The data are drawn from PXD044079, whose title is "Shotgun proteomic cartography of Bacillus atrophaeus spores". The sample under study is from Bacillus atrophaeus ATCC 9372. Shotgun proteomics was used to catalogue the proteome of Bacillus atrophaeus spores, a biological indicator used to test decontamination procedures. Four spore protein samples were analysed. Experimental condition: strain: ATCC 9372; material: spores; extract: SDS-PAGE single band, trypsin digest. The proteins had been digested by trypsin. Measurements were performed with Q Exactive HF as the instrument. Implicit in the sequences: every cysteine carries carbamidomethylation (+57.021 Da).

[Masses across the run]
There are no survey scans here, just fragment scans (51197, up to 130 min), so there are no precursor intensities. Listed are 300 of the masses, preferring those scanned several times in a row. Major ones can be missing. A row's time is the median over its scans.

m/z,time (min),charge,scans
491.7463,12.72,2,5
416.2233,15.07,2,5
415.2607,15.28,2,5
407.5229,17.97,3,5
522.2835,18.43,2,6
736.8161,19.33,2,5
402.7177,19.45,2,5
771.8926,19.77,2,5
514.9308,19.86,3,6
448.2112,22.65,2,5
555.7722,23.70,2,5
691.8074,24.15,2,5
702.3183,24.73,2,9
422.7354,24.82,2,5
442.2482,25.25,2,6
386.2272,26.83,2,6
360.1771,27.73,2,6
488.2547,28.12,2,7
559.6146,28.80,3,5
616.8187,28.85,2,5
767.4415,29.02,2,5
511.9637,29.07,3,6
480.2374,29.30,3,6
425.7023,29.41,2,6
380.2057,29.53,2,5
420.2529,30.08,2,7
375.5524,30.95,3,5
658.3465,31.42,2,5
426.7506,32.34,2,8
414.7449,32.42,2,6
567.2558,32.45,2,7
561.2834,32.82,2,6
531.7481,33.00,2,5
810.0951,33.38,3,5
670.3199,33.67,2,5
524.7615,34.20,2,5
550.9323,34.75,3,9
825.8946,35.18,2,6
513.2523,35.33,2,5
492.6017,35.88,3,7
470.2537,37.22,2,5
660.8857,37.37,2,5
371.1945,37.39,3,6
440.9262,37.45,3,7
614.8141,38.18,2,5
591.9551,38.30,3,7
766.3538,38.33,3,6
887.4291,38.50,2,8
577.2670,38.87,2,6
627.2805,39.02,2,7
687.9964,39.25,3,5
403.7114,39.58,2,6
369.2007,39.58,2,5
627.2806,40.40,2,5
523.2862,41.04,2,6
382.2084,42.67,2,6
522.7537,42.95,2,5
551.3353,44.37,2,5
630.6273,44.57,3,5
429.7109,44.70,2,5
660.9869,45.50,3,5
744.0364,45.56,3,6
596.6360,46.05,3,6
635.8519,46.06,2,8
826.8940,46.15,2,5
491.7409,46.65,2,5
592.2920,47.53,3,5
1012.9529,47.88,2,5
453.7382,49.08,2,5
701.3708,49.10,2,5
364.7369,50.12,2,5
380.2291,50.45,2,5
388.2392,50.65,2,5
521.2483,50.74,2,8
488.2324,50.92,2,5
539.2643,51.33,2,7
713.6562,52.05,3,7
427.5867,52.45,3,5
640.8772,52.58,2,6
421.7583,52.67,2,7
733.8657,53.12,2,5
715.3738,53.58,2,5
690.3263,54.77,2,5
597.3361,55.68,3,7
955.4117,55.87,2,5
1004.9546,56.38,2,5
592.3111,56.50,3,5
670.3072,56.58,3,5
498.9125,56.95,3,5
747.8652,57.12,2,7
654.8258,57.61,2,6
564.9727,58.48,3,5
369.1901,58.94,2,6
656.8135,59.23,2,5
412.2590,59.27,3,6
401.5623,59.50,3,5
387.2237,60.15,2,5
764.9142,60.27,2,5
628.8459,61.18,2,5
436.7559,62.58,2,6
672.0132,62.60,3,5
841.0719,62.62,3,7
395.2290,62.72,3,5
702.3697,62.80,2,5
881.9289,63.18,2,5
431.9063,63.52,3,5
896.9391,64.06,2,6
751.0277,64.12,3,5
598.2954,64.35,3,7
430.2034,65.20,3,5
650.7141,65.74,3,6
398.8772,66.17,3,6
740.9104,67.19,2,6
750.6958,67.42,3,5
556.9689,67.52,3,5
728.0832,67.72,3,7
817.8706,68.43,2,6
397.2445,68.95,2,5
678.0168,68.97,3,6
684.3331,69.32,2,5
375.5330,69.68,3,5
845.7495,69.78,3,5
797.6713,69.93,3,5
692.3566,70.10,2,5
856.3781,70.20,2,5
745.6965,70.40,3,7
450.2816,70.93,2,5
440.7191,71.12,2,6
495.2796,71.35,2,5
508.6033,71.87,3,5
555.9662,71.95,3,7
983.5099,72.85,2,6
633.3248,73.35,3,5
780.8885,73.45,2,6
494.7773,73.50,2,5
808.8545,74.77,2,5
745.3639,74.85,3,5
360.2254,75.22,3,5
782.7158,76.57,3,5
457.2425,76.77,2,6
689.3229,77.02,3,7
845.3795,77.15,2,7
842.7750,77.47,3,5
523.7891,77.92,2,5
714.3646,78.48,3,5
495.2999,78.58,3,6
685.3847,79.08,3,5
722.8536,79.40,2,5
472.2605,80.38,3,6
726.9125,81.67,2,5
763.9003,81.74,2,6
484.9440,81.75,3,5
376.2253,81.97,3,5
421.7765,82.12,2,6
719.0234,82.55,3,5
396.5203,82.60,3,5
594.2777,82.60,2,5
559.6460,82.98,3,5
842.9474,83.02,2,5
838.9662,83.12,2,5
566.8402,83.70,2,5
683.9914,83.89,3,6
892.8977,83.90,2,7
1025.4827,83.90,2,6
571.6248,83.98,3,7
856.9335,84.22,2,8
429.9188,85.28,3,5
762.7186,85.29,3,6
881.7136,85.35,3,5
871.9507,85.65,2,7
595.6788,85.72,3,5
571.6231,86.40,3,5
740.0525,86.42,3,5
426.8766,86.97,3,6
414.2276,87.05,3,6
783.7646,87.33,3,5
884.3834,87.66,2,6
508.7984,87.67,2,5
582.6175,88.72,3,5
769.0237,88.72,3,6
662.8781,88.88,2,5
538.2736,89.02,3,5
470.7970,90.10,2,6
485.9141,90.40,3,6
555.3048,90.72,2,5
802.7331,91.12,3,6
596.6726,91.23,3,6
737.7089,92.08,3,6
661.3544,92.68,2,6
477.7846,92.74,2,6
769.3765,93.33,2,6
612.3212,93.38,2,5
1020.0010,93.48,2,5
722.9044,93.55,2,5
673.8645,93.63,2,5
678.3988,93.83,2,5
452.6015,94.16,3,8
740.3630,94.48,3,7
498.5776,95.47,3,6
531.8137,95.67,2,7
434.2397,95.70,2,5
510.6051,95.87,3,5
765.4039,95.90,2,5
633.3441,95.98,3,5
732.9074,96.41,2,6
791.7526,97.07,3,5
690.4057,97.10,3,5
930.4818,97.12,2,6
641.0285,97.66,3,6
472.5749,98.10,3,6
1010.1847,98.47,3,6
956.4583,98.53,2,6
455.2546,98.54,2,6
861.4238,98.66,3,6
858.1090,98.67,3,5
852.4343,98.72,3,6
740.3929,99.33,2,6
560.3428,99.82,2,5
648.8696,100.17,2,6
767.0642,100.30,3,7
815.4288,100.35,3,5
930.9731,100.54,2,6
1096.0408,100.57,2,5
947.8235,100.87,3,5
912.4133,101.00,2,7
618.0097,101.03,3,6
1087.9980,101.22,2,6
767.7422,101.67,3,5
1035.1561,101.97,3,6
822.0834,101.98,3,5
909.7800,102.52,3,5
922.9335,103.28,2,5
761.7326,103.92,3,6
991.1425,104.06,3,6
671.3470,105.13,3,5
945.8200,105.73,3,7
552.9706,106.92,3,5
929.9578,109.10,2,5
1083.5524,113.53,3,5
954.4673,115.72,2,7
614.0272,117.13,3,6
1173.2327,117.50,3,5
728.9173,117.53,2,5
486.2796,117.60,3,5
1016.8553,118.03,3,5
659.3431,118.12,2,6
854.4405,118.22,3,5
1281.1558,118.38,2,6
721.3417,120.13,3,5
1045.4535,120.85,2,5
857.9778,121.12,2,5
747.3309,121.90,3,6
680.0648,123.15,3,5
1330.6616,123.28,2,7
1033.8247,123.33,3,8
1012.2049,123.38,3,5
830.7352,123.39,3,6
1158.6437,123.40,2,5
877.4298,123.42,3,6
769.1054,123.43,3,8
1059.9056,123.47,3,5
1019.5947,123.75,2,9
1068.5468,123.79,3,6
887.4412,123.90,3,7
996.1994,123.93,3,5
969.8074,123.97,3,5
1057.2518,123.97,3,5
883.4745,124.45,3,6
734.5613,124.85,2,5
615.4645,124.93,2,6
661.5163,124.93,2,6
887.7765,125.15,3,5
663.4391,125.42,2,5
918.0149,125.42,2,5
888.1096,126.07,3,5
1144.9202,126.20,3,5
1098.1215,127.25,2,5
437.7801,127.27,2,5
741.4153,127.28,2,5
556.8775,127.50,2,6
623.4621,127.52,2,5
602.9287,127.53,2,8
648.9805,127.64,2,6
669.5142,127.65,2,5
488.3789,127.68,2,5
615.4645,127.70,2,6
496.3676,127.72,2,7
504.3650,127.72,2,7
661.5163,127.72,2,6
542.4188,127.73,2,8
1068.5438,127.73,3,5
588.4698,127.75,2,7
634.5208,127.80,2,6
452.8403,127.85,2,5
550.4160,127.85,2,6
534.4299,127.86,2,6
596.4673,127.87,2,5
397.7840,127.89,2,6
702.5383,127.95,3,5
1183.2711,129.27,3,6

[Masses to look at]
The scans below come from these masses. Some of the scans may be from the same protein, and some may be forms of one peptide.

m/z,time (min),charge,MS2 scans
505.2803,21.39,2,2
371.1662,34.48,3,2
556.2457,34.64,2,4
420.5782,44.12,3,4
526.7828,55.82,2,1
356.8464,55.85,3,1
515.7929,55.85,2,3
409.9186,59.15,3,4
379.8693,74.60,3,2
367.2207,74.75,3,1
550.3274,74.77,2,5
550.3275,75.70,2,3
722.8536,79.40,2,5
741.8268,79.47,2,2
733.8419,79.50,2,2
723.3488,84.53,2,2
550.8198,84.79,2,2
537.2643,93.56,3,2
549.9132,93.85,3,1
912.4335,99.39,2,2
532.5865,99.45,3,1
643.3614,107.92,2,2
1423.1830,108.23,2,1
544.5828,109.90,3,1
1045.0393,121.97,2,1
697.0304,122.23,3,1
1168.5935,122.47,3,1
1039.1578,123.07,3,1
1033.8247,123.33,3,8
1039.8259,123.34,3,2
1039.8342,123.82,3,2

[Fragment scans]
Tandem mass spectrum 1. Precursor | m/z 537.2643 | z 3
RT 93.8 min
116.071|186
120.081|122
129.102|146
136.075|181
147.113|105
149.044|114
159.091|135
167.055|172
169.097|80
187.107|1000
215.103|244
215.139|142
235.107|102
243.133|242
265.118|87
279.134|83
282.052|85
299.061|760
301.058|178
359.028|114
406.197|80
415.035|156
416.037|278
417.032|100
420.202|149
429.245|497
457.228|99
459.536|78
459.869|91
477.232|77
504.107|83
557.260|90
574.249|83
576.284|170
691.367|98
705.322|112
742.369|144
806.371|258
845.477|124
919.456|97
Matched peaks: {"147.113": "y1 +K", "429.245": "y4 +PAN", "576.284": "y5 +M[+15.9949]", "705.322": "y6 +E", "806.371": "y7 +T", "919.456": "y8 +L", "215.103": "b2 +DV", "457.228": "b4 +IE", "129.102": "y1-H2O", "742.369": "y7-CH4SO", "187.107": "a2", "406.197": "int(IEY)", "477.232": "int(IEYA)", "136.075": "imm Y"}
Sequences that fit:
  DVIEYALTEM[+15.9949]PANK (firm)

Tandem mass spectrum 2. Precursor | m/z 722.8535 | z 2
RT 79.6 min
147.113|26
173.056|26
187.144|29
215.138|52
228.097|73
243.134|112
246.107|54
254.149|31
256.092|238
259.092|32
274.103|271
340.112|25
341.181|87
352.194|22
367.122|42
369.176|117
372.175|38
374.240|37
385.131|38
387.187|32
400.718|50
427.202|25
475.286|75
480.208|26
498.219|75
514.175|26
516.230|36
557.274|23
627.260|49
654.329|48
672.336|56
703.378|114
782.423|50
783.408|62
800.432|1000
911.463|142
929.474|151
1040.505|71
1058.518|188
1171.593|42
Matched peaks: {"147.113": "y1 +K", "374.240": "y3 +NL", "475.286": "y4 +T", "703.378": "y6 +PM", "352.194": "y6++", "800.432": "y7 +P", "400.718": "y7++", "929.474": "y8 +E", "1058.518": "y9 +E", "1171.593": "y10 +L", "173.056": "b2 +DG", "274.103": "b3 +T", "387.187": "b4 +L", "516.230": "b5 +E", "782.423": "y7-H2O", "783.408": "y7-NH3", "911.463": "y8-H2O", "1040.505": "y9-H2O", "256.092": "b3-H2O", "369.176": "b4-H2O", "498.219": "b5-H2O", "627.260": "b6-H2O", "246.107": "a3", "187.144": "int(TL-CO)", "215.138": "int(TL)", "243.134": "int(LE)", "259.092": "int(EE)", "372.175": "int(LEE)", "427.202": "int(PPMT)", "557.274": "int(PMTNL)", "654.329": "int(PPMTNL)"}
Sequences that fit:
  DGTLEEPPMTNLK (firm)

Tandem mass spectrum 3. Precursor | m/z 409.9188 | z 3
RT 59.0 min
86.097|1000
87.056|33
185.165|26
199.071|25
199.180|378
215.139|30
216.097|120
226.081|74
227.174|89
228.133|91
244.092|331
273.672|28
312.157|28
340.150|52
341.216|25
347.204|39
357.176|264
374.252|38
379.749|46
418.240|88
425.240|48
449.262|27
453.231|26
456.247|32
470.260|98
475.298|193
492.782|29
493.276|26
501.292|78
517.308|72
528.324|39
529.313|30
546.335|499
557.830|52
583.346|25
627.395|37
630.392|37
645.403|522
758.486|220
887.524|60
Matched peaks: {"374.252": "y3 +ARK", "475.298": "y4 +T", "546.335": "y5 +A", "273.672": "y5++", "645.403": "y6 +V", "758.486": "y7 +I", "379.749": "y7++", "887.524": "y8 +E", "501.292": "y9++ +N", "557.830": "y10++ +L", "227.174": "b2 +LL", "341.216": "b3 +N", "470.260": "b4 +E", "583.346": "b5 +I", "528.324": "y5-H2O", "529.313": "y5-NH3", "627.395": "y6-H2O", "492.782": "y9-NH3++", "453.231": "b4-NH3", "199.180": "a2", "216.097": "int(NE-CO)", "226.081": "int(NE-H2O)", "228.133": "int(LN)", "244.092": "int(NE)", "357.176": "int(LNE)", "456.247": "int(NEIV)", "86.097": "imm L/I", "87.056": "imm N"}
Sequences that fit:
  LLNEIVATARK (firm)

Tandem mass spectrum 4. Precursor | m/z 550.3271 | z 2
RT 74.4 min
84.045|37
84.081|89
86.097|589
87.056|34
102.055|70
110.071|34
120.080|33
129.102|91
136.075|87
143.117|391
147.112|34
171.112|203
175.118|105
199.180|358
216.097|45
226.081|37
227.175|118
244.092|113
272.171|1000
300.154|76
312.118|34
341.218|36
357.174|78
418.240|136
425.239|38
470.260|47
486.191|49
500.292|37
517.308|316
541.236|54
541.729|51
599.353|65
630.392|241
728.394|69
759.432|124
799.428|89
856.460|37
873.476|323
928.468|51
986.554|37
Relative to scan 3, the neutral mass is about 128.09 Da lighter. Recurring here: that scan's b2, b3 and b4. Shifted by that mass: that scan's y5 to 418.240 (y4 here), y6 to 517.308 (y5 here), y7 to 630.392 (y6 here), y8 to 759.432 (y7 here).
Matched peaks: {"175.118": "y1 +R", "418.240": "y4 +ATA", "517.308": "y5 +V", "630.392": "y6 +I", "759.432": "y7 +E", "873.476": "y8 +N", "986.554": "y9 +L", "227.175": "b2 +LL", "341.218": "b3 +N", "470.260": "b4 +E", "199.180": "a2", "216.097": "int(NE-CO)", "226.081": "int(NE-H2O)", "244.092": "int(NE)", "357.174": "int(LNE)", "84.045": "imm E-H2O", "86.097": "imm L/I", "87.056": "imm N", "102.055": "imm E"}
Sequences that fit:
  LLNEIVATAR (firm)
Looks chimeric with: GIEAEVLDPR (2+), giving b2 171.112, y2 272.171, b3 300.154, y5 599.353, y6 728.394, y7 799.428, y8 928.468

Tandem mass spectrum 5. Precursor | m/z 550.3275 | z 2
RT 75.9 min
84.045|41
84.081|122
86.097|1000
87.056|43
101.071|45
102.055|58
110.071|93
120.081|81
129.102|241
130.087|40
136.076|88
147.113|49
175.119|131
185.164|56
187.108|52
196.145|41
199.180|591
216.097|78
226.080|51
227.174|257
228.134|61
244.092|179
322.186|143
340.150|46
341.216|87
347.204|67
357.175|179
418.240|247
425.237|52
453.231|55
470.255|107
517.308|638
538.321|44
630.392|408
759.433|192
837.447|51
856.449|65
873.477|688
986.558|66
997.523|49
Same precursor as scan 4, but 2 min later. Recurring here: that scan's b4, y1, y4, y5, y6, y7, y8 and y9.
Matched peaks: {"175.119": "y1 +R", "347.204": "y3 +TA", "418.240": "y4 +A", "517.308": "y5 +V", "630.392": "y6 +I", "759.433": "y7 +E", "873.477": "y8 +N", "986.558": "y9 +L", "227.174": "b2 +LL", "341.216": "b3 +N", "470.255": "b4 +E", "856.449": "y8-NH3", "453.231": "b4-NH3", "199.180": "a2", "216.097": "int(NE-CO)", "226.080": "int(NE-H2O)", "228.134": "int(LN)", "244.092": "int(NE)", "357.175": "int(LNE)", "84.045": "imm E-H2O", "86.097": "imm L/I", "87.056": "imm N", "102.055": "imm E"}
Sequences that fit:
  LLNEIVATAR (firm)

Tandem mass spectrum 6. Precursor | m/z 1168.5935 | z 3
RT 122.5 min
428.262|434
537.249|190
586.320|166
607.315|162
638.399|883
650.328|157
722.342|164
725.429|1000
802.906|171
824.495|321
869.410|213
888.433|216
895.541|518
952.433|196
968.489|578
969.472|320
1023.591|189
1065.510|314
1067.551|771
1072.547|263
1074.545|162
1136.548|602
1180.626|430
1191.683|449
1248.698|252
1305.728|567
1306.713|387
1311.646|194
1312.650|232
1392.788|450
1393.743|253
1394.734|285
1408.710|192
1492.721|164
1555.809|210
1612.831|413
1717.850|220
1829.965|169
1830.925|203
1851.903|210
Matched peaks: {"428.262": "y4", "638.399": "y6 +PI", "725.429": "y7 +S", "824.495": "y8 +V", "895.541": "y9 +A", "1023.591": "y10 +Q", "1191.683": "y12 +PA", "1248.698": "y13 +G", "1305.728": "y14 +G", "1555.809": "y16 +YS", "1612.831": "y17 +G", "607.315": "b6", "722.342": "b7 +D", "869.410": "b8 +F", "968.489": "b9 +V", "1067.551": "b10 +V", "1180.626": "b11 +I", "1394.734": "b13-H2O"}
Sequences that fit:
  AHGEIVDFVVIMTYEWGYSGGPAQAVSPIGPVR as its M+1 isotope (firm)

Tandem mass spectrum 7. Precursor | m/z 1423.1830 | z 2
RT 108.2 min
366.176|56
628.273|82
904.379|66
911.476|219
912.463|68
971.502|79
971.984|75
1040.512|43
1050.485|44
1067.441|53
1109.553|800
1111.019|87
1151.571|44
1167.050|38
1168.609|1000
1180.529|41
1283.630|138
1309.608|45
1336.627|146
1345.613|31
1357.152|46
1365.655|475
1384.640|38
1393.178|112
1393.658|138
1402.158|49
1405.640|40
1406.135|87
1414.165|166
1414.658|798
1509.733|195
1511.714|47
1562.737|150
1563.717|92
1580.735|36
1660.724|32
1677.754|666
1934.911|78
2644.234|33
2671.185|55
Matched peaks: {"911.476": "y7", "1040.512": "y8 +E", "1168.609": "y9 +K", "1283.630": "y10 +D", "1509.733": "y12 +PE", "971.502": "y15++ +YLR", "1109.553": "y17++ +FE", "1167.050": "y18++ +D", "1365.655": "y21++ +IHF", "366.176": "b3 +DIH", "628.273": "b5 +FD", "904.379": "b7 +FE", "1067.441": "b8 +Y", "1180.529": "b9 +L", "1336.627": "b10 +R", "1562.737": "b12 +PE", "1677.754": "b13 +D", "1934.911": "b15 +KE", "1151.571": "y9-NH3", "1357.152": "y21-NH3++", "1660.724": "b13-NH3", "1414.165": "precursor-H2O++", "1414.658": "precursor-NH3++"}
Sequences that fit:
  DIHFDFEYLRPEDKEAYNQFLR (firm)

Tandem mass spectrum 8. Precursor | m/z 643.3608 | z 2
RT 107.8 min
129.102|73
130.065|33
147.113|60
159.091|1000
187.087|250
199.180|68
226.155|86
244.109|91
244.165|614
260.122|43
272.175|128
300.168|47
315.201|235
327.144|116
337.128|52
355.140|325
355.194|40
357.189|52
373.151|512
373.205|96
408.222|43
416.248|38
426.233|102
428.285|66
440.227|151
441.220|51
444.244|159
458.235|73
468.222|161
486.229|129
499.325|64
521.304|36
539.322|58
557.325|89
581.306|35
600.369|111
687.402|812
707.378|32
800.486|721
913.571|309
Matched peaks: {"147.113": "y1 +K", "244.165": "y2 +P", "315.201": "y3 +A", "428.285": "y4 +L", "499.325": "y5 +A", "600.369": "y6 +T", "687.402": "y7 +S", "800.486": "y8 +I", "913.571": "y9 +L", "373.151": "b3 +EGW", "486.229": "b4 +L", "129.102": "y1-H2O", "226.155": "y2-H2O", "355.140": "b3-H2O", "468.222": "b4-H2O", "581.306": "b5-H2O", "244.109": "int(GW)", "260.122": "int(STA)", "272.175": "int(WL-CO)", "300.168": "int(WL)", "357.189": "int(GWL)", "373.205": "int(ISTA)", "159.091": "imm W"}
Sequences that fit:
  EGWLISTALAPK (firm)

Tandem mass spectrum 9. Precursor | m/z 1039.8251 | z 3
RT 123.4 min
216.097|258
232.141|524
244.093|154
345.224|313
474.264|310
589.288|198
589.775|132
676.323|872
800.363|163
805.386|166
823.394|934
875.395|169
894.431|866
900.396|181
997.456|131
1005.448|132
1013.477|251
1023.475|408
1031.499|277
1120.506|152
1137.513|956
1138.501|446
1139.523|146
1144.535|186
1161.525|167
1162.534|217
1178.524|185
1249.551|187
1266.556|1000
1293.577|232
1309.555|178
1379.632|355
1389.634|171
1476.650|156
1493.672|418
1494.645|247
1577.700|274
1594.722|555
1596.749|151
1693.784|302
Matched peaks: {"232.141": "y2 +GR", "345.224": "y3 +L", "474.264": "y4 +E", "589.288": "y5 +D", "676.323": "y6 +S", "823.394": "y7 +F", "894.431": "y8 +A", "1023.475": "y9 +E", "1137.513": "y10 +N", "1266.556": "y11 +E", "1379.632": "y12 +L", "1493.672": "y13 +N", "1594.722": "y14 +T", "1693.784": "y15 +V", "1031.499": "b10", "1178.524": "b11 +M[+15.9949]", "1309.555": "b12 +M", "805.386": "y7-H2O", "1005.448": "y9-H2O", "1120.506": "y10-NH3", "1249.551": "y11-NH3", "1476.650": "y13-NH3", "1577.700": "y14-NH3", "900.396": "b9-H2O", "1013.477": "b10-H2O", "1161.525": "b11-NH3", "216.097": "int(SQ)", "244.093": "int(EN)", "1162.534": "b11-NH3 isotope"}
Sequences that fit:
  AISDSQNTTLM[+15.9949]MIVTNLENEAFSDELGR as its M+2 isotope (tentative)
  AISDSQNTTLMM[+15.9949]IVTNLENEAFSDELGR as its M+2 isotope (tentative)
Too few site-determining ions to place the modification firmly.

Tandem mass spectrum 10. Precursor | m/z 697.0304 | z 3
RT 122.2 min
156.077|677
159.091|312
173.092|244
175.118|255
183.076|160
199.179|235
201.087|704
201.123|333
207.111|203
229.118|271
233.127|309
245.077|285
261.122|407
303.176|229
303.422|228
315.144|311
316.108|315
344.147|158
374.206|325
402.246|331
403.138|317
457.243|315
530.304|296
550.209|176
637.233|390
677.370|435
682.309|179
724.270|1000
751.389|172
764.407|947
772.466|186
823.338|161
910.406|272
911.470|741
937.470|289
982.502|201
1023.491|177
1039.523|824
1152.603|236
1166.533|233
Matched peaks: {"175.118": "y1 +R", "303.176": "y2 +Q", "402.246": "y3 +V", "530.304": "y4 +Q", "677.370": "y5 +F", "764.407": "y6 +S", "911.470": "y7 +F", "982.502": "y8 +A", "1039.523": "y9 +G", "1152.603": "y10 +L", "201.087": "b2 +EA", "937.470": "b8", "183.076": "b2-H2O", "173.092": "a2", "233.127": "int(PY-CO)", "261.122": "int(PY)", "374.206": "int(PYL)"}
Sequences that fit:
  EAVPYLTYLGAFSFQVQR (firm)
Looks chimeric with: WQYFGIDLDEVSSFSCH (3+), giving y1 156.077, b2 315.144, y2 316.108, y3 403.138, y4 550.209, y5 637.233, y6 724.270, y7 823.338, b7 910.406, b8 1023.491

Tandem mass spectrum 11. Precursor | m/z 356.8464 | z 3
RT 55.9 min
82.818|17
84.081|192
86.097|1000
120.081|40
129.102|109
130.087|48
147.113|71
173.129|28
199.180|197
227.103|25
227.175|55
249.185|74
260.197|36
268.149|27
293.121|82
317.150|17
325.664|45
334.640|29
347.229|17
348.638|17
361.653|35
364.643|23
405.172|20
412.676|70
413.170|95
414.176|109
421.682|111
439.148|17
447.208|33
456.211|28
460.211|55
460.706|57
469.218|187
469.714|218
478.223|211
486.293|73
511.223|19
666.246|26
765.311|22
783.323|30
Matched peaks: {"147.113": "y1 +K", "347.229": "y3 +TV", "421.682": "y7++", "478.223": "y8++ +I", "227.175": "b2 +II", "129.102": "y1-H2O", "130.087": "y1-NH3", "412.676": "y7-H2O++", "413.170": "y7-NH3++", "469.218": "y8-H2O++", "469.714": "y8-NH3++", "199.180": "a2", "84.081": "imm K-NH3", "86.097": "imm L/I"}
Sequences that fit:
  IILNDDTVK with a calcium ion in place of two protons (+37.947 Da); the site is not settled (good)

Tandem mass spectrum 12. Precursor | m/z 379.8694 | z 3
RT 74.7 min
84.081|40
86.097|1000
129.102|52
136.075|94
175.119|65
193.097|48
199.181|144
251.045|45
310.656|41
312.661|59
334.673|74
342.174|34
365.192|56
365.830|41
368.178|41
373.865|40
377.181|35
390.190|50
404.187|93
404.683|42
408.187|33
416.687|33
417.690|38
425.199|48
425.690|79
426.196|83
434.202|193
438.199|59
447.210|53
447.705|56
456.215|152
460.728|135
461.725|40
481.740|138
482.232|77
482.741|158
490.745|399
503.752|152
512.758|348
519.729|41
Matched peaks: none made
Sequences that fit: unknown

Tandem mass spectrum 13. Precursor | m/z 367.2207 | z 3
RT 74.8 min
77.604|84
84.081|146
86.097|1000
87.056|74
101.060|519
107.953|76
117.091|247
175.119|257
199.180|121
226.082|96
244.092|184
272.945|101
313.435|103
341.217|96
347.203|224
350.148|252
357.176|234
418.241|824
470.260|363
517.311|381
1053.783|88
The same neutral mass as scan 5, in a different charge state. Recurring here: scan 5's b3, b4, y1, y3, y4 and y5.
Matched peaks: {"175.119": "y1 +R", "347.203": "y3 +TA", "418.241": "y4 +A", "517.311": "y5 +V", "341.217": "b3 +LLN", "470.260": "b4 +E", "199.180": "a2", "226.082": "int(NE-H2O)", "244.092": "int(NE)", "357.176": "int(LNE)", "86.097": "imm L/I", "87.056": "imm N"}
Sequences that fit:
  LLNEIVATAR (firm)

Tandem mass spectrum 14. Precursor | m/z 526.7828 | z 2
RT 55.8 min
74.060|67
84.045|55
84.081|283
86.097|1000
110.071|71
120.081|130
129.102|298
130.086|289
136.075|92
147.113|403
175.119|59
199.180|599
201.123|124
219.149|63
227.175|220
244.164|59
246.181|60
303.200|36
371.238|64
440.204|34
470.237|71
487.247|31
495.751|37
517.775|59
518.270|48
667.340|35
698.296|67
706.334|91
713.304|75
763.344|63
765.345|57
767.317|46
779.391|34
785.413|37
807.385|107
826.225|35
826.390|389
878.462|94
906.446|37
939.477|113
Relative to scan 11, the neutral mass is about 15.97 Da lighter. Recurring here: scan 11's b2 and y1. Moved by the same mass, divided by the ion's charge: scan 11's y8++ to 470.237.
Matched peaks: {"147.113": "y1 +K", "246.181": "y2 +V", "713.304": "y6", "826.390": "y7 +L", "939.477": "y8 +I", "470.237": "y8++", "227.175": "b2 +II", "706.334": "b6", "807.385": "b7 +T", "906.446": "b8 +V", "129.102": "y1-H2O", "130.086": "y1-NH3", "199.180": "a2", "779.391": "a7", "878.462": "a8", "517.775": "precursor-H2O++", "518.270": "precursor-NH3++", "201.123": "int(TV)", "74.060": "imm T", "84.081": "imm K-NH3", "86.097": "imm L/I"}
Sequences that fit:
  IILNDDTVK with a sodium ion in place of a proton (+21.982 Da) (unlocalised) (good)

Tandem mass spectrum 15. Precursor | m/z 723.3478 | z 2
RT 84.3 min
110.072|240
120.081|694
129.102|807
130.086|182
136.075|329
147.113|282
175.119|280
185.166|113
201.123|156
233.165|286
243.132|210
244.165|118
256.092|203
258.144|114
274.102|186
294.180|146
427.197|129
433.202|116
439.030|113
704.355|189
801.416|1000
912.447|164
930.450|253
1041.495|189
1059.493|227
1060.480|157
Compared with scan 2, this peptide measures about 0.99 Da heavier. Shared peaks include that scan's b3 and y1. Moved by the same mass: that scan's y6 to 704.355, y7 to 801.416, y8 to 930.450, y9 to 1059.493.
Matched peaks: {"147.113": "y1 +K", "704.355": "y6", "801.416": "y7 +P", "930.450": "y8 +E", "1059.493": "y9 +E", "274.102": "b3 +DGT", "129.102": "y1-H2O", "130.086": "y1-NH3", "912.447": "y8-H2O", "1041.495": "y9-H2O", "256.092": "b3-H2O", "243.132": "int(LE)", "427.197": "int(PPMT)"}
Sequences that fit:
  DGTLEEPPMTN[+0.9840]LK (good)

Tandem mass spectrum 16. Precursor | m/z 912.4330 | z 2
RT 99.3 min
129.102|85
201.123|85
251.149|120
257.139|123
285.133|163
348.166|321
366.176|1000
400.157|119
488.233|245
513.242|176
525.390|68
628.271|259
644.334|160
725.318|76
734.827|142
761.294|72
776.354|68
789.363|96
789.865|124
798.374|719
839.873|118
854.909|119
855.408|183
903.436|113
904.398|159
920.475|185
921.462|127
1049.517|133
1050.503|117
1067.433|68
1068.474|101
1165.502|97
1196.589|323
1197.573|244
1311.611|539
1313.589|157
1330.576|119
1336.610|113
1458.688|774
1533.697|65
Against scan 7, the neutral mass is about 1021.50 Da lighter. Shared peaks include scan 7's b3, b5, b8 and b10. Shifted by that mass, divided by the ion's charge: that scan's y12 to 488.233 (y4 here), y21++ to 854.909 (y13++ here).
Matched peaks: {"488.233": "y4", "644.334": "y5 +R", "920.475": "y7 +YL", "1049.517": "y8 +E", "1196.589": "y9 +F", "1311.611": "y10 +D", "1458.688": "y11 +F", "798.374": "y12++ +H", "854.909": "y13++ +I", "366.176": "b3 +DIH", "513.242": "b4 +F", "628.271": "b5 +D", "1067.433": "b8 +FEY", "1336.610": "b10 +LR", "129.102": "y1-H2O", "789.363": "y12-H2O++", "789.865": "y12-NH3++", "348.166": "b3-H2O", "201.123": "a2", "903.436": "precursor-H2O++", "251.149": "int(IH)", "257.139": "int(HF-CO)", "285.133": "int(HF)", "400.157": "int(HFD)", "855.408": "y13++ isotope"}
Sequences that fit:
  DIHFDFEYLRPEDK (firm)

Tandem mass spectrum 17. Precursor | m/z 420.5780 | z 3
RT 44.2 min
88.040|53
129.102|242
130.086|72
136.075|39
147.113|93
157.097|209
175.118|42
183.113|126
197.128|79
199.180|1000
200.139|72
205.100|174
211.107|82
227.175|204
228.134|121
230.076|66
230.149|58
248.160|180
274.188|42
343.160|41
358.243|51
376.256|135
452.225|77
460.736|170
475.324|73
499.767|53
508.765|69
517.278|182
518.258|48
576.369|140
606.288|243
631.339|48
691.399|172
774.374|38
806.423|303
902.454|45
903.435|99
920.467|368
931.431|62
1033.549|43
Compared with scan 11, this peptide measures about 191.19 Da heavier. Recurring here: scan 11's b2 and y1. Moved by the same mass, divided by the ion's charge: scan 11's y7++ to 517.278 (y9++ here).
Matched peaks: {"147.113": "y1 +K", "248.160": "y2 +T", "376.256": "y3 +K", "475.324": "y4 +V", "576.369": "y5 +T", "691.399": "y6 +D", "806.423": "y7 +D", "920.467": "y8 +N", "460.736": "y8++", "1033.549": "y9 +L", "517.278": "y9++", "227.175": "b2 +II", "129.102": "y1-H2O", "130.086": "y1-NH3", "230.149": "y2-H2O", "358.243": "y3-H2O", "902.454": "y8-H2O", "903.435": "y8-NH3", "452.225": "y8-NH3++", "508.765": "y9-NH3++", "199.180": "a2", "200.139": "int(LN-CO)", "228.134": "int(LN)", "230.076": "int(ND)", "343.160": "int(LND)", "88.040": "imm D"}
Sequences that fit:
  IILNDDTVKTK (firm)

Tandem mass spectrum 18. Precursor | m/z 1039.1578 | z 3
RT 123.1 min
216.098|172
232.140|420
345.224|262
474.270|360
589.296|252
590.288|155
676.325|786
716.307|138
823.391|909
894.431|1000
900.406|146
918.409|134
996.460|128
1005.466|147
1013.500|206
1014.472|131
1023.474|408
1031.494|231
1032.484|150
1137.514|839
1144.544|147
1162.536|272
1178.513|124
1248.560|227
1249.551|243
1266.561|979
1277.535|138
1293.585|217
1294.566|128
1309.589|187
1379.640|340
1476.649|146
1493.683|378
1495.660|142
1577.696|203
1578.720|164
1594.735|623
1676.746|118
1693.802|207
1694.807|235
Matched peaks: {"232.140": "y2 +GR", "345.224": "y3 +L", "474.270": "y4 +E", "589.296": "y5 +D", "676.325": "y6 +S", "823.391": "y7 +F", "894.431": "y8 +A", "1023.474": "y9 +E", "1137.514": "y10 +N", "1266.561": "y11 +E", "1379.640": "y12 +L", "1493.683": "y13 +N", "1594.735": "y14 +T", "1693.802": "y15 +V", "918.409": "b9", "1031.494": "b10 +L", "1162.536": "b11 +M", "1005.466": "y9-H2O", "1248.560": "y11-H2O", "1476.649": "y13-NH3", "1577.696": "y14-NH3", "900.406": "b9-H2O", "1013.500": "b10-H2O", "1014.472": "b10-NH3", "216.098": "int(SQ)", "1694.807": "y15 isotope"}
Sequences that fit:
  AISDSQNTTLMM[+15.9949]IVTNLENEAFSDELGR (good)

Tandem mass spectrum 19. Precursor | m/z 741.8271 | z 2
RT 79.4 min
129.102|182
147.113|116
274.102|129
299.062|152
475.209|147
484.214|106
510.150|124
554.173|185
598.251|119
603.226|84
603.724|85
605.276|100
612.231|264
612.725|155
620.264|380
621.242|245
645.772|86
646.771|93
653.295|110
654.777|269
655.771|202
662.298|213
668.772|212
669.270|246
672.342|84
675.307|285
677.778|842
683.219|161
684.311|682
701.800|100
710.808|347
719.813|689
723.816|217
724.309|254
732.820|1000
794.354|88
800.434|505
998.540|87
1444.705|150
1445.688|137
Matched peaks: {"147.113": "y1 +K", "800.434": "y7", "484.214": "y8++ +E[+37.9469]", "605.276": "y10++ +LE", "684.311": "y12++ +GT", "274.102": "b3 +DGT", "683.219": "b6 +LEE[+37.9469]", "129.102": "y1-H2O", "475.209": "y8-H2O++", "675.307": "y12-H2O++", "732.820": "precursor-H2O++"}
Sequences that fit:
  DGTLEEPPMTNLK plus a calcium ion in place of two protons (+37.947 Da), site not determined (tentative)

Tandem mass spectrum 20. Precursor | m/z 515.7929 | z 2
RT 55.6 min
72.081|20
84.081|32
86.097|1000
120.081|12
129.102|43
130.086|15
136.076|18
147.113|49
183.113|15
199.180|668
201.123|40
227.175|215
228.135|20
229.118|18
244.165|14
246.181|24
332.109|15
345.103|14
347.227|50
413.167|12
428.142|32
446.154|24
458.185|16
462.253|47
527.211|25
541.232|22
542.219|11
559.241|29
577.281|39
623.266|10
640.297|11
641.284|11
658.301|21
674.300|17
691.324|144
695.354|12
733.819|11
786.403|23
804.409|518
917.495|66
Against scan 14, this peptide measures about 21.98 Da lighter. Recurring here: that scan's b2, y1 and y2. Moved by the same mass: scan 14's y6 to 691.324, y7 to 804.409, y8 to 917.495.
Matched peaks: {"147.113": "y1 +K", "246.181": "y2 +V", "347.227": "y3 +T", "462.253": "y4 +D", "577.281": "y5 +D", "691.324": "y6 +N", "804.409": "y7 +L", "917.495": "y8 +I", "227.175": "b2 +II", "129.102": "y1-H2O", "130.086": "y1-NH3", "674.300": "y6-NH3", "786.403": "y7-H2O", "199.180": "a2", "183.113": "int(TV-H2O)", "201.123": "int(TV)", "228.135": "int(LN)", "332.109": "int(DDT)", "345.103": "int(NDD)", "446.154": "int(NDDT)", "458.185": "int(LNDD)", "72.081": "imm V", "84.081": "imm K-NH3", "86.097": "imm L/I"}
Sequences that fit:
  IILNDDTVK (firm)

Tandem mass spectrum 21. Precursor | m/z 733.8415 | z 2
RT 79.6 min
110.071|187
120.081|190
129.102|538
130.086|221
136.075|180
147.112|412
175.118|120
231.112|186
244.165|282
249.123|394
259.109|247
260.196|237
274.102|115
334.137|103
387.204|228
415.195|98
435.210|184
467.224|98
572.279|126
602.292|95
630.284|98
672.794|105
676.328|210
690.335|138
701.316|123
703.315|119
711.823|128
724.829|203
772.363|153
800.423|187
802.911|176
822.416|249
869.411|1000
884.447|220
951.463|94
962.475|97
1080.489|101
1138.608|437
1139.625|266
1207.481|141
Compared with scan 2, this peptide measures about 21.98 Da heavier. The peaks in common include scan 2's b3, y1 and y7. Moved by the same mass: scan 2's y8 to 951.463, y9 to 1080.489.
Matched peaks: {"147.112": "y1 +K", "260.196": "y2 +L", "800.423": "y7", "951.463": "y8 +E[+21.9819]", "1080.489": "y9 +E", "676.328": "y12++ +GTL", "274.102": "b3 +DGT", "1207.481": "b11", "129.102": "y1-H2O", "130.086": "y1-NH3", "467.224": "y8-H2O++", "724.829": "precursor-H2O++"}
Sequences that fit:
  DGTLEEPPMTNLK with a sodium ion in place of a proton (+21.982 Da) (unlocalised) (good)

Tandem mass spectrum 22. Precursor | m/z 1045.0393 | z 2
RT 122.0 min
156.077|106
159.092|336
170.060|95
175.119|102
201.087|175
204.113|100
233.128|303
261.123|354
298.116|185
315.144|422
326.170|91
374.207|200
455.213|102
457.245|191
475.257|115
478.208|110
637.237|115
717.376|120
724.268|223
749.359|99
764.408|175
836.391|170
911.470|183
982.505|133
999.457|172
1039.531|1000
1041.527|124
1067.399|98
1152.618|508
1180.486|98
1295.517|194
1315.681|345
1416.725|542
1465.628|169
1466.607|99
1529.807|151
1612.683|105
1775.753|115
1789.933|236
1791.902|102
The same neutral mass as scan 10, in a different charge state and at about the same time. The peaks in common include that scan's b2, y1, y6, y7, y8, y9 and y10.
Matched peaks: {"175.119": "y1 +R", "764.408": "y6", "911.470": "y7 +F", "982.505": "y8 +A", "1039.531": "y9 +G", "1152.618": "y10 +L", "1315.681": "y11 +Y", "1416.725": "y12 +T", "1529.807": "y13 +L", "1789.933": "y15 +PY", "201.087": "b2 +EA", "233.128": "int(PY-CO)", "261.123": "int(PY)", "374.207": "int(PYL)", "475.257": "int(PYLT)"}
Sequences that fit:
  EAVPYLTYLGAFSFQVQR (firm)
Looks chimeric with: WQYFGIDLDEVSSFSCH (2+), giving y1 156.077, b2 315.144, b3 478.208, y5 637.237, y6 724.268, y10 1180.486, y11 1295.517, y13 1465.628, y15 1775.753

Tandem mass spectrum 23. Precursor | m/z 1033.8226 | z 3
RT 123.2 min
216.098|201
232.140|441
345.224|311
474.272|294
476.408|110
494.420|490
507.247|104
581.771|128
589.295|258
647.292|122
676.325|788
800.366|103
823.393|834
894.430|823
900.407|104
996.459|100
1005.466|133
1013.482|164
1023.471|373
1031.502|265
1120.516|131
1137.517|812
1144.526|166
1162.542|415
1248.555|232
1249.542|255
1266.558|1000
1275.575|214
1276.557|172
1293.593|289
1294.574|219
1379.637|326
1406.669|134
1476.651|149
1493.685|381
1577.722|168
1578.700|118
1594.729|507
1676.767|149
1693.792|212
Relative to scan 18, this peptide measures about 16.01 Da lighter. Shared peaks include that scan's y8, y9, y10, y11, y12, y13, y14 and y15.
Matched peaks: {"232.140": "y2 +GR", "345.224": "y3 +L", "474.272": "y4 +E", "589.295": "y5 +D", "676.325": "y6 +S", "823.393": "y7 +F", "894.430": "y8 +A", "1023.471": "y9 +E", "1137.517": "y10 +N", "1266.558": "y11 +E", "1379.637": "y12 +L", "1493.685": "y13 +N", "1594.729": "y14 +T", "1693.792": "y15 +V", "1031.502": "b10", "1162.542": "b11 +M", "1293.593": "b12 +M", "1406.669": "b13 +I", "1005.466": "y9-H2O", "1248.555": "y11-H2O", "1249.542": "y11-NH3", "1476.651": "y13-NH3", "1577.722": "y14-NH3", "1676.767": "y15-NH3", "900.407": "b9-H2O", "1013.482": "b10-H2O", "1144.526": "b11-H2O", "1275.575": "b12-H2O", "1276.557": "b12-NH3", "216.098": "int(SQ)"}
Sequences that fit:
  AISDSQNTTLMMIVTNLENEAFSDELGR (firm)

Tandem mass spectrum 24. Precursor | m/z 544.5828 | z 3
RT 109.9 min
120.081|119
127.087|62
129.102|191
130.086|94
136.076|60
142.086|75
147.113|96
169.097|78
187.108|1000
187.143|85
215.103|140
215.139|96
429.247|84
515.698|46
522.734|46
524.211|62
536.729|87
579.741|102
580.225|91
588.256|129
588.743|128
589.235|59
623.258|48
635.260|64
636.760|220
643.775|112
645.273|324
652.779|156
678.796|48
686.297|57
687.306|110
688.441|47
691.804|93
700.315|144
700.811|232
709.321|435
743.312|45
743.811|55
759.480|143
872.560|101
Matched peaks: {"147.113": "y1 +K", "429.247": "y4 +PAN", "588.256": "y10++", "652.779": "y11++ +E", "709.321": "y12++ +I", "215.103": "b2 +DV", "129.102": "y1-H2O", "130.086": "y1-NH3", "579.741": "y10-NH3++", "643.775": "y11-H2O++", "700.315": "y12-H2O++", "700.811": "y12-NH3++", "187.108": "a2", "169.097": "int(PA)", "187.143": "int(LT-CO)", "215.139": "int(LT)", "136.076": "imm Y"}
Sequences that fit:
  DVIEYALTEMPANK and a calcium ion in place of two protons (+37.947 Da), position not fixed by the fragments (tentative)

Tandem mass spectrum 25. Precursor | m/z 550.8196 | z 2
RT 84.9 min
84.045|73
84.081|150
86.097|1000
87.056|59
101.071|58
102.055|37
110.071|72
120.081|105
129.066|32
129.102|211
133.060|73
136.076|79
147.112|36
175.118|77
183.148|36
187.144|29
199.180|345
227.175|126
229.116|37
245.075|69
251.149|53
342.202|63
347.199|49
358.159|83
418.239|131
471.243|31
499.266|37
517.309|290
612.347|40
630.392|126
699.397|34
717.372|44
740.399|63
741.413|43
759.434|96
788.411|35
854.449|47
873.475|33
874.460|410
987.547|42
Against scan 5, this peptide measures about 0.98 Da heavier. Shared peaks include scan 5's b2, y1, y3, y4, y5, y6 and y7. Shifted by that mass: scan 5's b3 to 342.202, b4 to 471.243, y8 to 874.460, y9 to 987.547.
Matched peaks: {"175.118": "y1 +R", "347.199": "y3 +TA", "418.239": "y4 +A", "517.309": "y5 +V", "630.392": "y6 +I", "759.434": "y7 +E", "874.460": "y8 +N[+0.9840]", "987.547": "y9 +L", "227.175": "b2 +LL", "342.202": "b3 +N[+0.9840]", "471.243": "b4 +E", "199.180": "a2", "229.116": "int(LN[+0.9840])", "245.075": "int(N[+0.9840]E)", "358.159": "int(LN[+0.9840]E)", "84.045": "imm E-H2O", "86.097": "imm L/I", "102.055": "imm E"}
Sequences that fit:
  LLN[+0.9840]EIVATAR (firm)

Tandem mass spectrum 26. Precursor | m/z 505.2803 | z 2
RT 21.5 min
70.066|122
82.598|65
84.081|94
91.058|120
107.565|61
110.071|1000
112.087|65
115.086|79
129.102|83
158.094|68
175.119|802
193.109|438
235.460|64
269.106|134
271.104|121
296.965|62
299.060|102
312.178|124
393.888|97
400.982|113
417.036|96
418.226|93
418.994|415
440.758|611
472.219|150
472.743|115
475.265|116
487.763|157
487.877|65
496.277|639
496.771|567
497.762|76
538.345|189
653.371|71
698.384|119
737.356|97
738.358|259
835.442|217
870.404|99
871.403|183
Matched peaks: {"175.119": "y1 +R", "312.178": "y2 +H", "538.345": "y4 +IL", "653.371": "y5 +D", "440.758": "y7++ +AR", "472.219": "b4", "698.384": "b6 +IL", "835.442": "b7 +H", "418.226": "b7++", "158.094": "y1-NH3", "496.277": "precursor-H2O++", "496.771": "precursor-NH3++", "110.071": "imm H", "112.087": "imm R-NH3"}
Sequences that fit:
  EARDILHR (firm)

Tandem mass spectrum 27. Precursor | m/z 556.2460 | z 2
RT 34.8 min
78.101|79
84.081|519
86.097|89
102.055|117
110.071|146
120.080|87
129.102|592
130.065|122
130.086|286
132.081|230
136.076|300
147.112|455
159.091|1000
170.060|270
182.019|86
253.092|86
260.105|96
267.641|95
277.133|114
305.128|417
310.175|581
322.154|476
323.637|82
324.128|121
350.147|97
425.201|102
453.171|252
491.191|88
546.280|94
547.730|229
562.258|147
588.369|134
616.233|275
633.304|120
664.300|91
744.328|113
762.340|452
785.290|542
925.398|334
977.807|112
Matched peaks: {"147.112": "y1 +K", "310.175": "y2 +Y", "425.201": "y3 +D", "562.258": "y4 +H", "633.304": "y5 +A", "762.340": "y6 +E", "925.398": "y7 +Y", "350.147": "b2 +WY", "129.102": "y1-H2O", "130.086": "y1-NH3", "744.328": "y6-H2O", "322.154": "a2", "547.730": "precursor-NH3++", "253.092": "int(HD)", "324.128": "int(AHD)", "453.171": "int(EAHD)", "84.081": "imm K-NH3", "102.055": "imm E", "110.071": "imm H", "136.076": "imm Y", "159.091": "imm W"}
Sequences that fit:
  WYEAHDYK (firm)

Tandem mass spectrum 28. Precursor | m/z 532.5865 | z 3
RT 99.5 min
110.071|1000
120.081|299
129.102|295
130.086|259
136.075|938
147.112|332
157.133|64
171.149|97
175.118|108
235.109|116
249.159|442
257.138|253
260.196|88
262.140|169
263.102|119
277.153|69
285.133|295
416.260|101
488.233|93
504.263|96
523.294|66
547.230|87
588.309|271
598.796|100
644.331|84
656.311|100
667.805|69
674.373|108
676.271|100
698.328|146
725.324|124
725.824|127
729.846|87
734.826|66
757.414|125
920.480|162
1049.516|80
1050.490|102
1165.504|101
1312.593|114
Against scan 16, the neutral mass is about 228.11 Da lighter. Shared peaks include scan 16's y4, y5, y7 and y8. Moved by the same mass: scan 16's b4 to 285.133 (b2 here).
Matched peaks: {"147.112": "y1 +K", "262.140": "y2 +D", "488.233": "y4 +PE", "644.331": "y5 +R", "757.414": "y6 +L", "920.480": "y7 +Y", "1049.516": "y8 +E", "598.796": "y9++ +F", "656.311": "y10++ +D", "729.846": "y11++ +F", "285.133": "b2 +HF", "547.230": "b4 +DF", "676.271": "b5 +E", "667.805": "b10++", "725.324": "b11++ +D", "129.102": "y1-H2O", "130.086": "y1-NH3", "257.138": "a2", "235.109": "int(FD-CO)", "249.159": "int(YL-CO)", "263.102": "int(FD)", "277.153": "int(YL)", "110.071": "imm H", "120.081": "imm F", "136.075": "imm Y", "725.824": "b11++ isotope"}
Sequences that fit:
  HFDFEYLRPEDK (firm)

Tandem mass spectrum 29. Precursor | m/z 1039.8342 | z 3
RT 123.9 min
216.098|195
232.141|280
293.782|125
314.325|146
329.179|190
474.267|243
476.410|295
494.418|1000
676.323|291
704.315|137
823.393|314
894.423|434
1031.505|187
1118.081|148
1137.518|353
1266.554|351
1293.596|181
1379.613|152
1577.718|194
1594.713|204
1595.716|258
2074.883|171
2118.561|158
Matched peaks: {"232.141": "y2 +GR", "474.267": "y4 +EL", "676.323": "y6 +SD", "823.393": "y7 +F", "894.423": "y8 +A", "1137.518": "y10 +NE", "1266.554": "y11 +E", "1594.713": "y14 +TNL", "1031.505": "b10", "1577.718": "y14-NH3", "216.098": "int(SQ)", "329.179": "int(TNL)", "1595.716": "y14 isotope"}
Sequences that fit:
  AISDSQNTTLMM[+15.9949]IVTNLENEAFSDELGR as its M+2 isotope (tentative)
  AISDSQNTTLM[+15.9949]MIVTNLENEAFSDELGR as its M+2 isotope (speculative)
Too few site-determining ions to place the modification firmly.

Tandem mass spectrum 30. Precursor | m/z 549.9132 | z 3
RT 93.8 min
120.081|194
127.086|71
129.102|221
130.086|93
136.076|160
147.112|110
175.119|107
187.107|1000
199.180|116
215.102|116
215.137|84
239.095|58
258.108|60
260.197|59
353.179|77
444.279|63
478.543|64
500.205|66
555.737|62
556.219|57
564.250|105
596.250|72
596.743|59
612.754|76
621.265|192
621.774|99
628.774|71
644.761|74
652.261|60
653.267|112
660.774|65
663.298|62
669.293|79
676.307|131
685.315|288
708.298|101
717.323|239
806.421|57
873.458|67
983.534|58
Matched peaks: {"147.112": "y1 +K", "596.250": "y10++", "660.774": "y11++ +E", "717.323": "y12++ +I", "478.543": "y12+++", "215.102": "b2 +DV", "129.102": "y1-H2O", "130.086": "y1-NH3", "564.250": "y10-CH4SO++", "628.774": "y11-CH4SO++", "652.261": "y11-NH3++", "685.315": "y12-CH4SO++", "187.107": "a2", "136.076": "imm Y"}
Sequences that fit:
  DVIEYALTEM[+15.9949]PANK with a calcium ion in place of two protons (+37.947 Da); the site is not settled (tentative)

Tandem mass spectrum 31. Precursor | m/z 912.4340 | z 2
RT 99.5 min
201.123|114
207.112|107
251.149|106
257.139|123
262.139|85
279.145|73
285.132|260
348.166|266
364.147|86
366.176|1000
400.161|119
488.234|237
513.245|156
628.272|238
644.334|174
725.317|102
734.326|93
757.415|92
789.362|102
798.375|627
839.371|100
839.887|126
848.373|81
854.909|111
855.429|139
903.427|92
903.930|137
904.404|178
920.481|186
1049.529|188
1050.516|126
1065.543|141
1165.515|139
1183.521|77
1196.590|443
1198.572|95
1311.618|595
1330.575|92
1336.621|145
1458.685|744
The same precursor as scan 16 and at about the same time. Shared peaks include that scan's y5, y7, y8, y9, y10, y11, y12++ and y13++.
Matched peaks: {"262.139": "y2 +DK", "488.234": "y4 +PE", "644.334": "y5 +R", "757.415": "y6 +L", "920.481": "y7 +Y", "1049.529": "y8 +E", "1196.590": "y9 +F", "1311.618": "y10 +D", "1458.685": "y11 +F", "798.375": "y12++ +H", "854.909": "y13++ +I", "366.176": "b3 +DIH", "513.245": "b4 +F", "628.272": "b5 +D", "1336.621": "b10", "839.371": "b13++ +PED", "348.166": "b3-H2O", "201.123": "a2", "903.427": "precursor-H2O++", "251.149": "int(IH)", "257.139": "int(HF-CO)", "285.132": "int(HF)", "400.161": "int(HFD)", "903.930": "precursor-H2O++ isotope"}
Sequences that fit:
  DIHFDFEYLRPEDK (firm)

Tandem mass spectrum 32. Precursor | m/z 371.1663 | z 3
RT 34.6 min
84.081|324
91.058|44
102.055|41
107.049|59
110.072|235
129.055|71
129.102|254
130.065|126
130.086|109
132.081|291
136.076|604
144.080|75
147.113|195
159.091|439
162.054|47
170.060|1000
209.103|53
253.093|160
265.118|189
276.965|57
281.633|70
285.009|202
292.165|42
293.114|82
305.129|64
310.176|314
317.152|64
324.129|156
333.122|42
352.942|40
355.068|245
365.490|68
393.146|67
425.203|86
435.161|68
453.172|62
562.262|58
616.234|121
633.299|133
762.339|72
The same neutral mass as scan 27, at another charge and at about the same time. The peaks in common include scan 27's y1, y2, y3, y4, y5 and y6.
Matched peaks: {"147.113": "y1 +K", "310.176": "y2 +Y", "425.203": "y3 +D", "562.262": "y4 +H", "281.633": "y4++", "633.299": "y5 +A", "317.152": "y5++", "762.339": "y6 +E", "129.102": "y1-H2O", "130.086": "y1-NH3", "292.165": "y2-H2O", "365.490": "precursor-NH3+++", "324.129": "int(AHD)", "453.172": "int(EAHD)", "84.081": "imm K-NH3", "102.055": "imm E", "110.072": "imm H", "136.076": "imm Y", "159.091": "imm W"}
Sequences that fit:
  WYEAHDYK (firm)

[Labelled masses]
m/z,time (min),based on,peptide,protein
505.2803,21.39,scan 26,EARDILHR,Spore peptidoglycan hydrolase (A0ABN3ZFU9)
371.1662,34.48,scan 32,WYEAHDYK,Spore peptidoglycan hydrolase (A0ABN3ZFU9)
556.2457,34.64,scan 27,WYEAHDYK,Spore peptidoglycan hydrolase (A0ABN3ZFU9)
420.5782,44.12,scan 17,IILNDDTVKTK,Spore peptidoglycan hydrolase (A0ABN3ZFU9)
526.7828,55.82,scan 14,IILNDDTVK with a sodium ion in place of a proton (+21.982 Da) (unlocalised),Spore peptidoglycan hydrolase (A0ABN3ZFU9)
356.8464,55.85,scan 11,IILNDDTVK + a calcium ion in place of two protons (+37.947 Da) (site open),Spore peptidoglycan hydrolase (A0ABN3ZFU9)
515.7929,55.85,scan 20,IILNDDTVK,Spore peptidoglycan hydrolase (A0ABN3ZFU9)
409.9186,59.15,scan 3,LLNEIVATARK,Spore peptidoglycan hydrolase (A0ABN3ZFU9)
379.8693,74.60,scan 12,not assigned,-
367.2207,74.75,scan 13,LLNEIVATAR,Spore peptidoglycan hydrolase (A0ABN3ZFU9)
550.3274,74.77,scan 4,LLNEIVATAR,Spore peptidoglycan hydrolase (A0ABN3ZFU9)
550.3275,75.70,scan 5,LLNEIVATAR,Spore peptidoglycan hydrolase (A0ABN3ZFU9)
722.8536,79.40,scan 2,DGTLEEPPMTNLK,Spore peptidoglycan hydrolase (A0ABN3ZFU9)
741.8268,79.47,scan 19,DGTLEEPPMTNLK with a calcium ion in place of two protons (+37.947 Da) (unlocalised) (only a guess),"Spore peptidoglycan hydrolase (A0ABN3ZFU9), if the peptide is right"
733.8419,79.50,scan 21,"DGTLEEPPMTNLK, carrying a sodium ion in place of a proton (+21.982 Da) at an undetermined site",Spore peptidoglycan hydrolase (A0ABN3ZFU9)
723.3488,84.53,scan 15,DGTLEEPPMTN[+0.9840]LK,Spore peptidoglycan hydrolase (A0ABN3ZFU9)
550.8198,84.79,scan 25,LLN[+0.9840]EIVATAR,Spore peptidoglycan hydrolase (A0ABN3ZFU9)
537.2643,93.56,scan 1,DVIEYALTEM[+15.9949]PANK,Spore peptidoglycan hydrolase (A0ABN3ZFU9)
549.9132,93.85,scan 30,DVIEYALTEM[+15.9949]PANK with a calcium ion in place of two protons (+37.947 Da); the site is not settled (only a guess),"Spore peptidoglycan hydrolase (A0ABN3ZFU9), if the peptide is right"
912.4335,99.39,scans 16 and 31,DIHFDFEYLRPEDK,Spore peptidoglycan hydrolase (A0ABN3ZFU9)
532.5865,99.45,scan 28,HFDFEYLRPEDK,Spore peptidoglycan hydrolase (A0ABN3ZFU9)
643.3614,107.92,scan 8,EGWLISTALAPK,Spore peptidoglycan hydrolase (A0ABN3ZFU9)
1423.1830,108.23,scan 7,DIHFDFEYLRPEDKEAYNQFLR,Spore peptidoglycan hydrolase (A0ABN3ZFU9)
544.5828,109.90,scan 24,"DVIEYALTEMPANK plus a calcium ion in place of two protons (+37.947 Da), site not determined (only a guess)","Spore peptidoglycan hydrolase (A0ABN3ZFU9), if the peptide is right"
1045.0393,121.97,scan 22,EAVPYLTYLGAFSFQVQR,Spore peptidoglycan hydrolase (A0ABN3ZFU9)
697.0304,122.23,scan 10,EAVPYLTYLGAFSFQVQR,Spore peptidoglycan hydrolase (A0ABN3ZFU9)
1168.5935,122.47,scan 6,AHGEIVDFVVIMTYEWGYSGGPAQAVSPIGPVR as its M+1 isotope,Spore peptidoglycan hydrolase (A0ABN3ZFU9)
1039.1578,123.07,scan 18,AISDSQNTTLMM[+15.9949]IVTNLENEAFSDELGR,Spore peptidoglycan hydrolase (A0ABN3ZFU9)
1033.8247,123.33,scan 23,AISDSQNTTLMMIVTNLENEAFSDELGR,Spore peptidoglycan hydrolase (A0ABN3ZFU9)
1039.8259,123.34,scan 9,AISDSQNTTLM[+15.9949]MIVTNLENEAFSDELGR as its M+2 isotope (site uncertain),Spore peptidoglycan hydrolase (A0ABN3ZFU9)
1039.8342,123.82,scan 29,AISDSQNTTLMM[+15.9949]IVTNLENEAFSDELGR as its M+2 isotope (site uncertain),Spore peptidoglycan hydrolase (A0ABN3ZFU9)

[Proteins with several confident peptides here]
- Scans 1, 2, 3, 4, 5, 6, 7, 8, 9, 10, 11, 13, 14, 15, 16, 17, 18, 20, 21, 22, 23, 25, 26, 27, 28, 29, 31 and 32: 15 peptides of Spore peptidoglycan hydrolase (BATR1942_18690, A0ABN3ZFU9). These scans cover residues 121-201, 206-247 and 256-310 of its 426 residues. Scans 19, 24 and 30 may belong here too.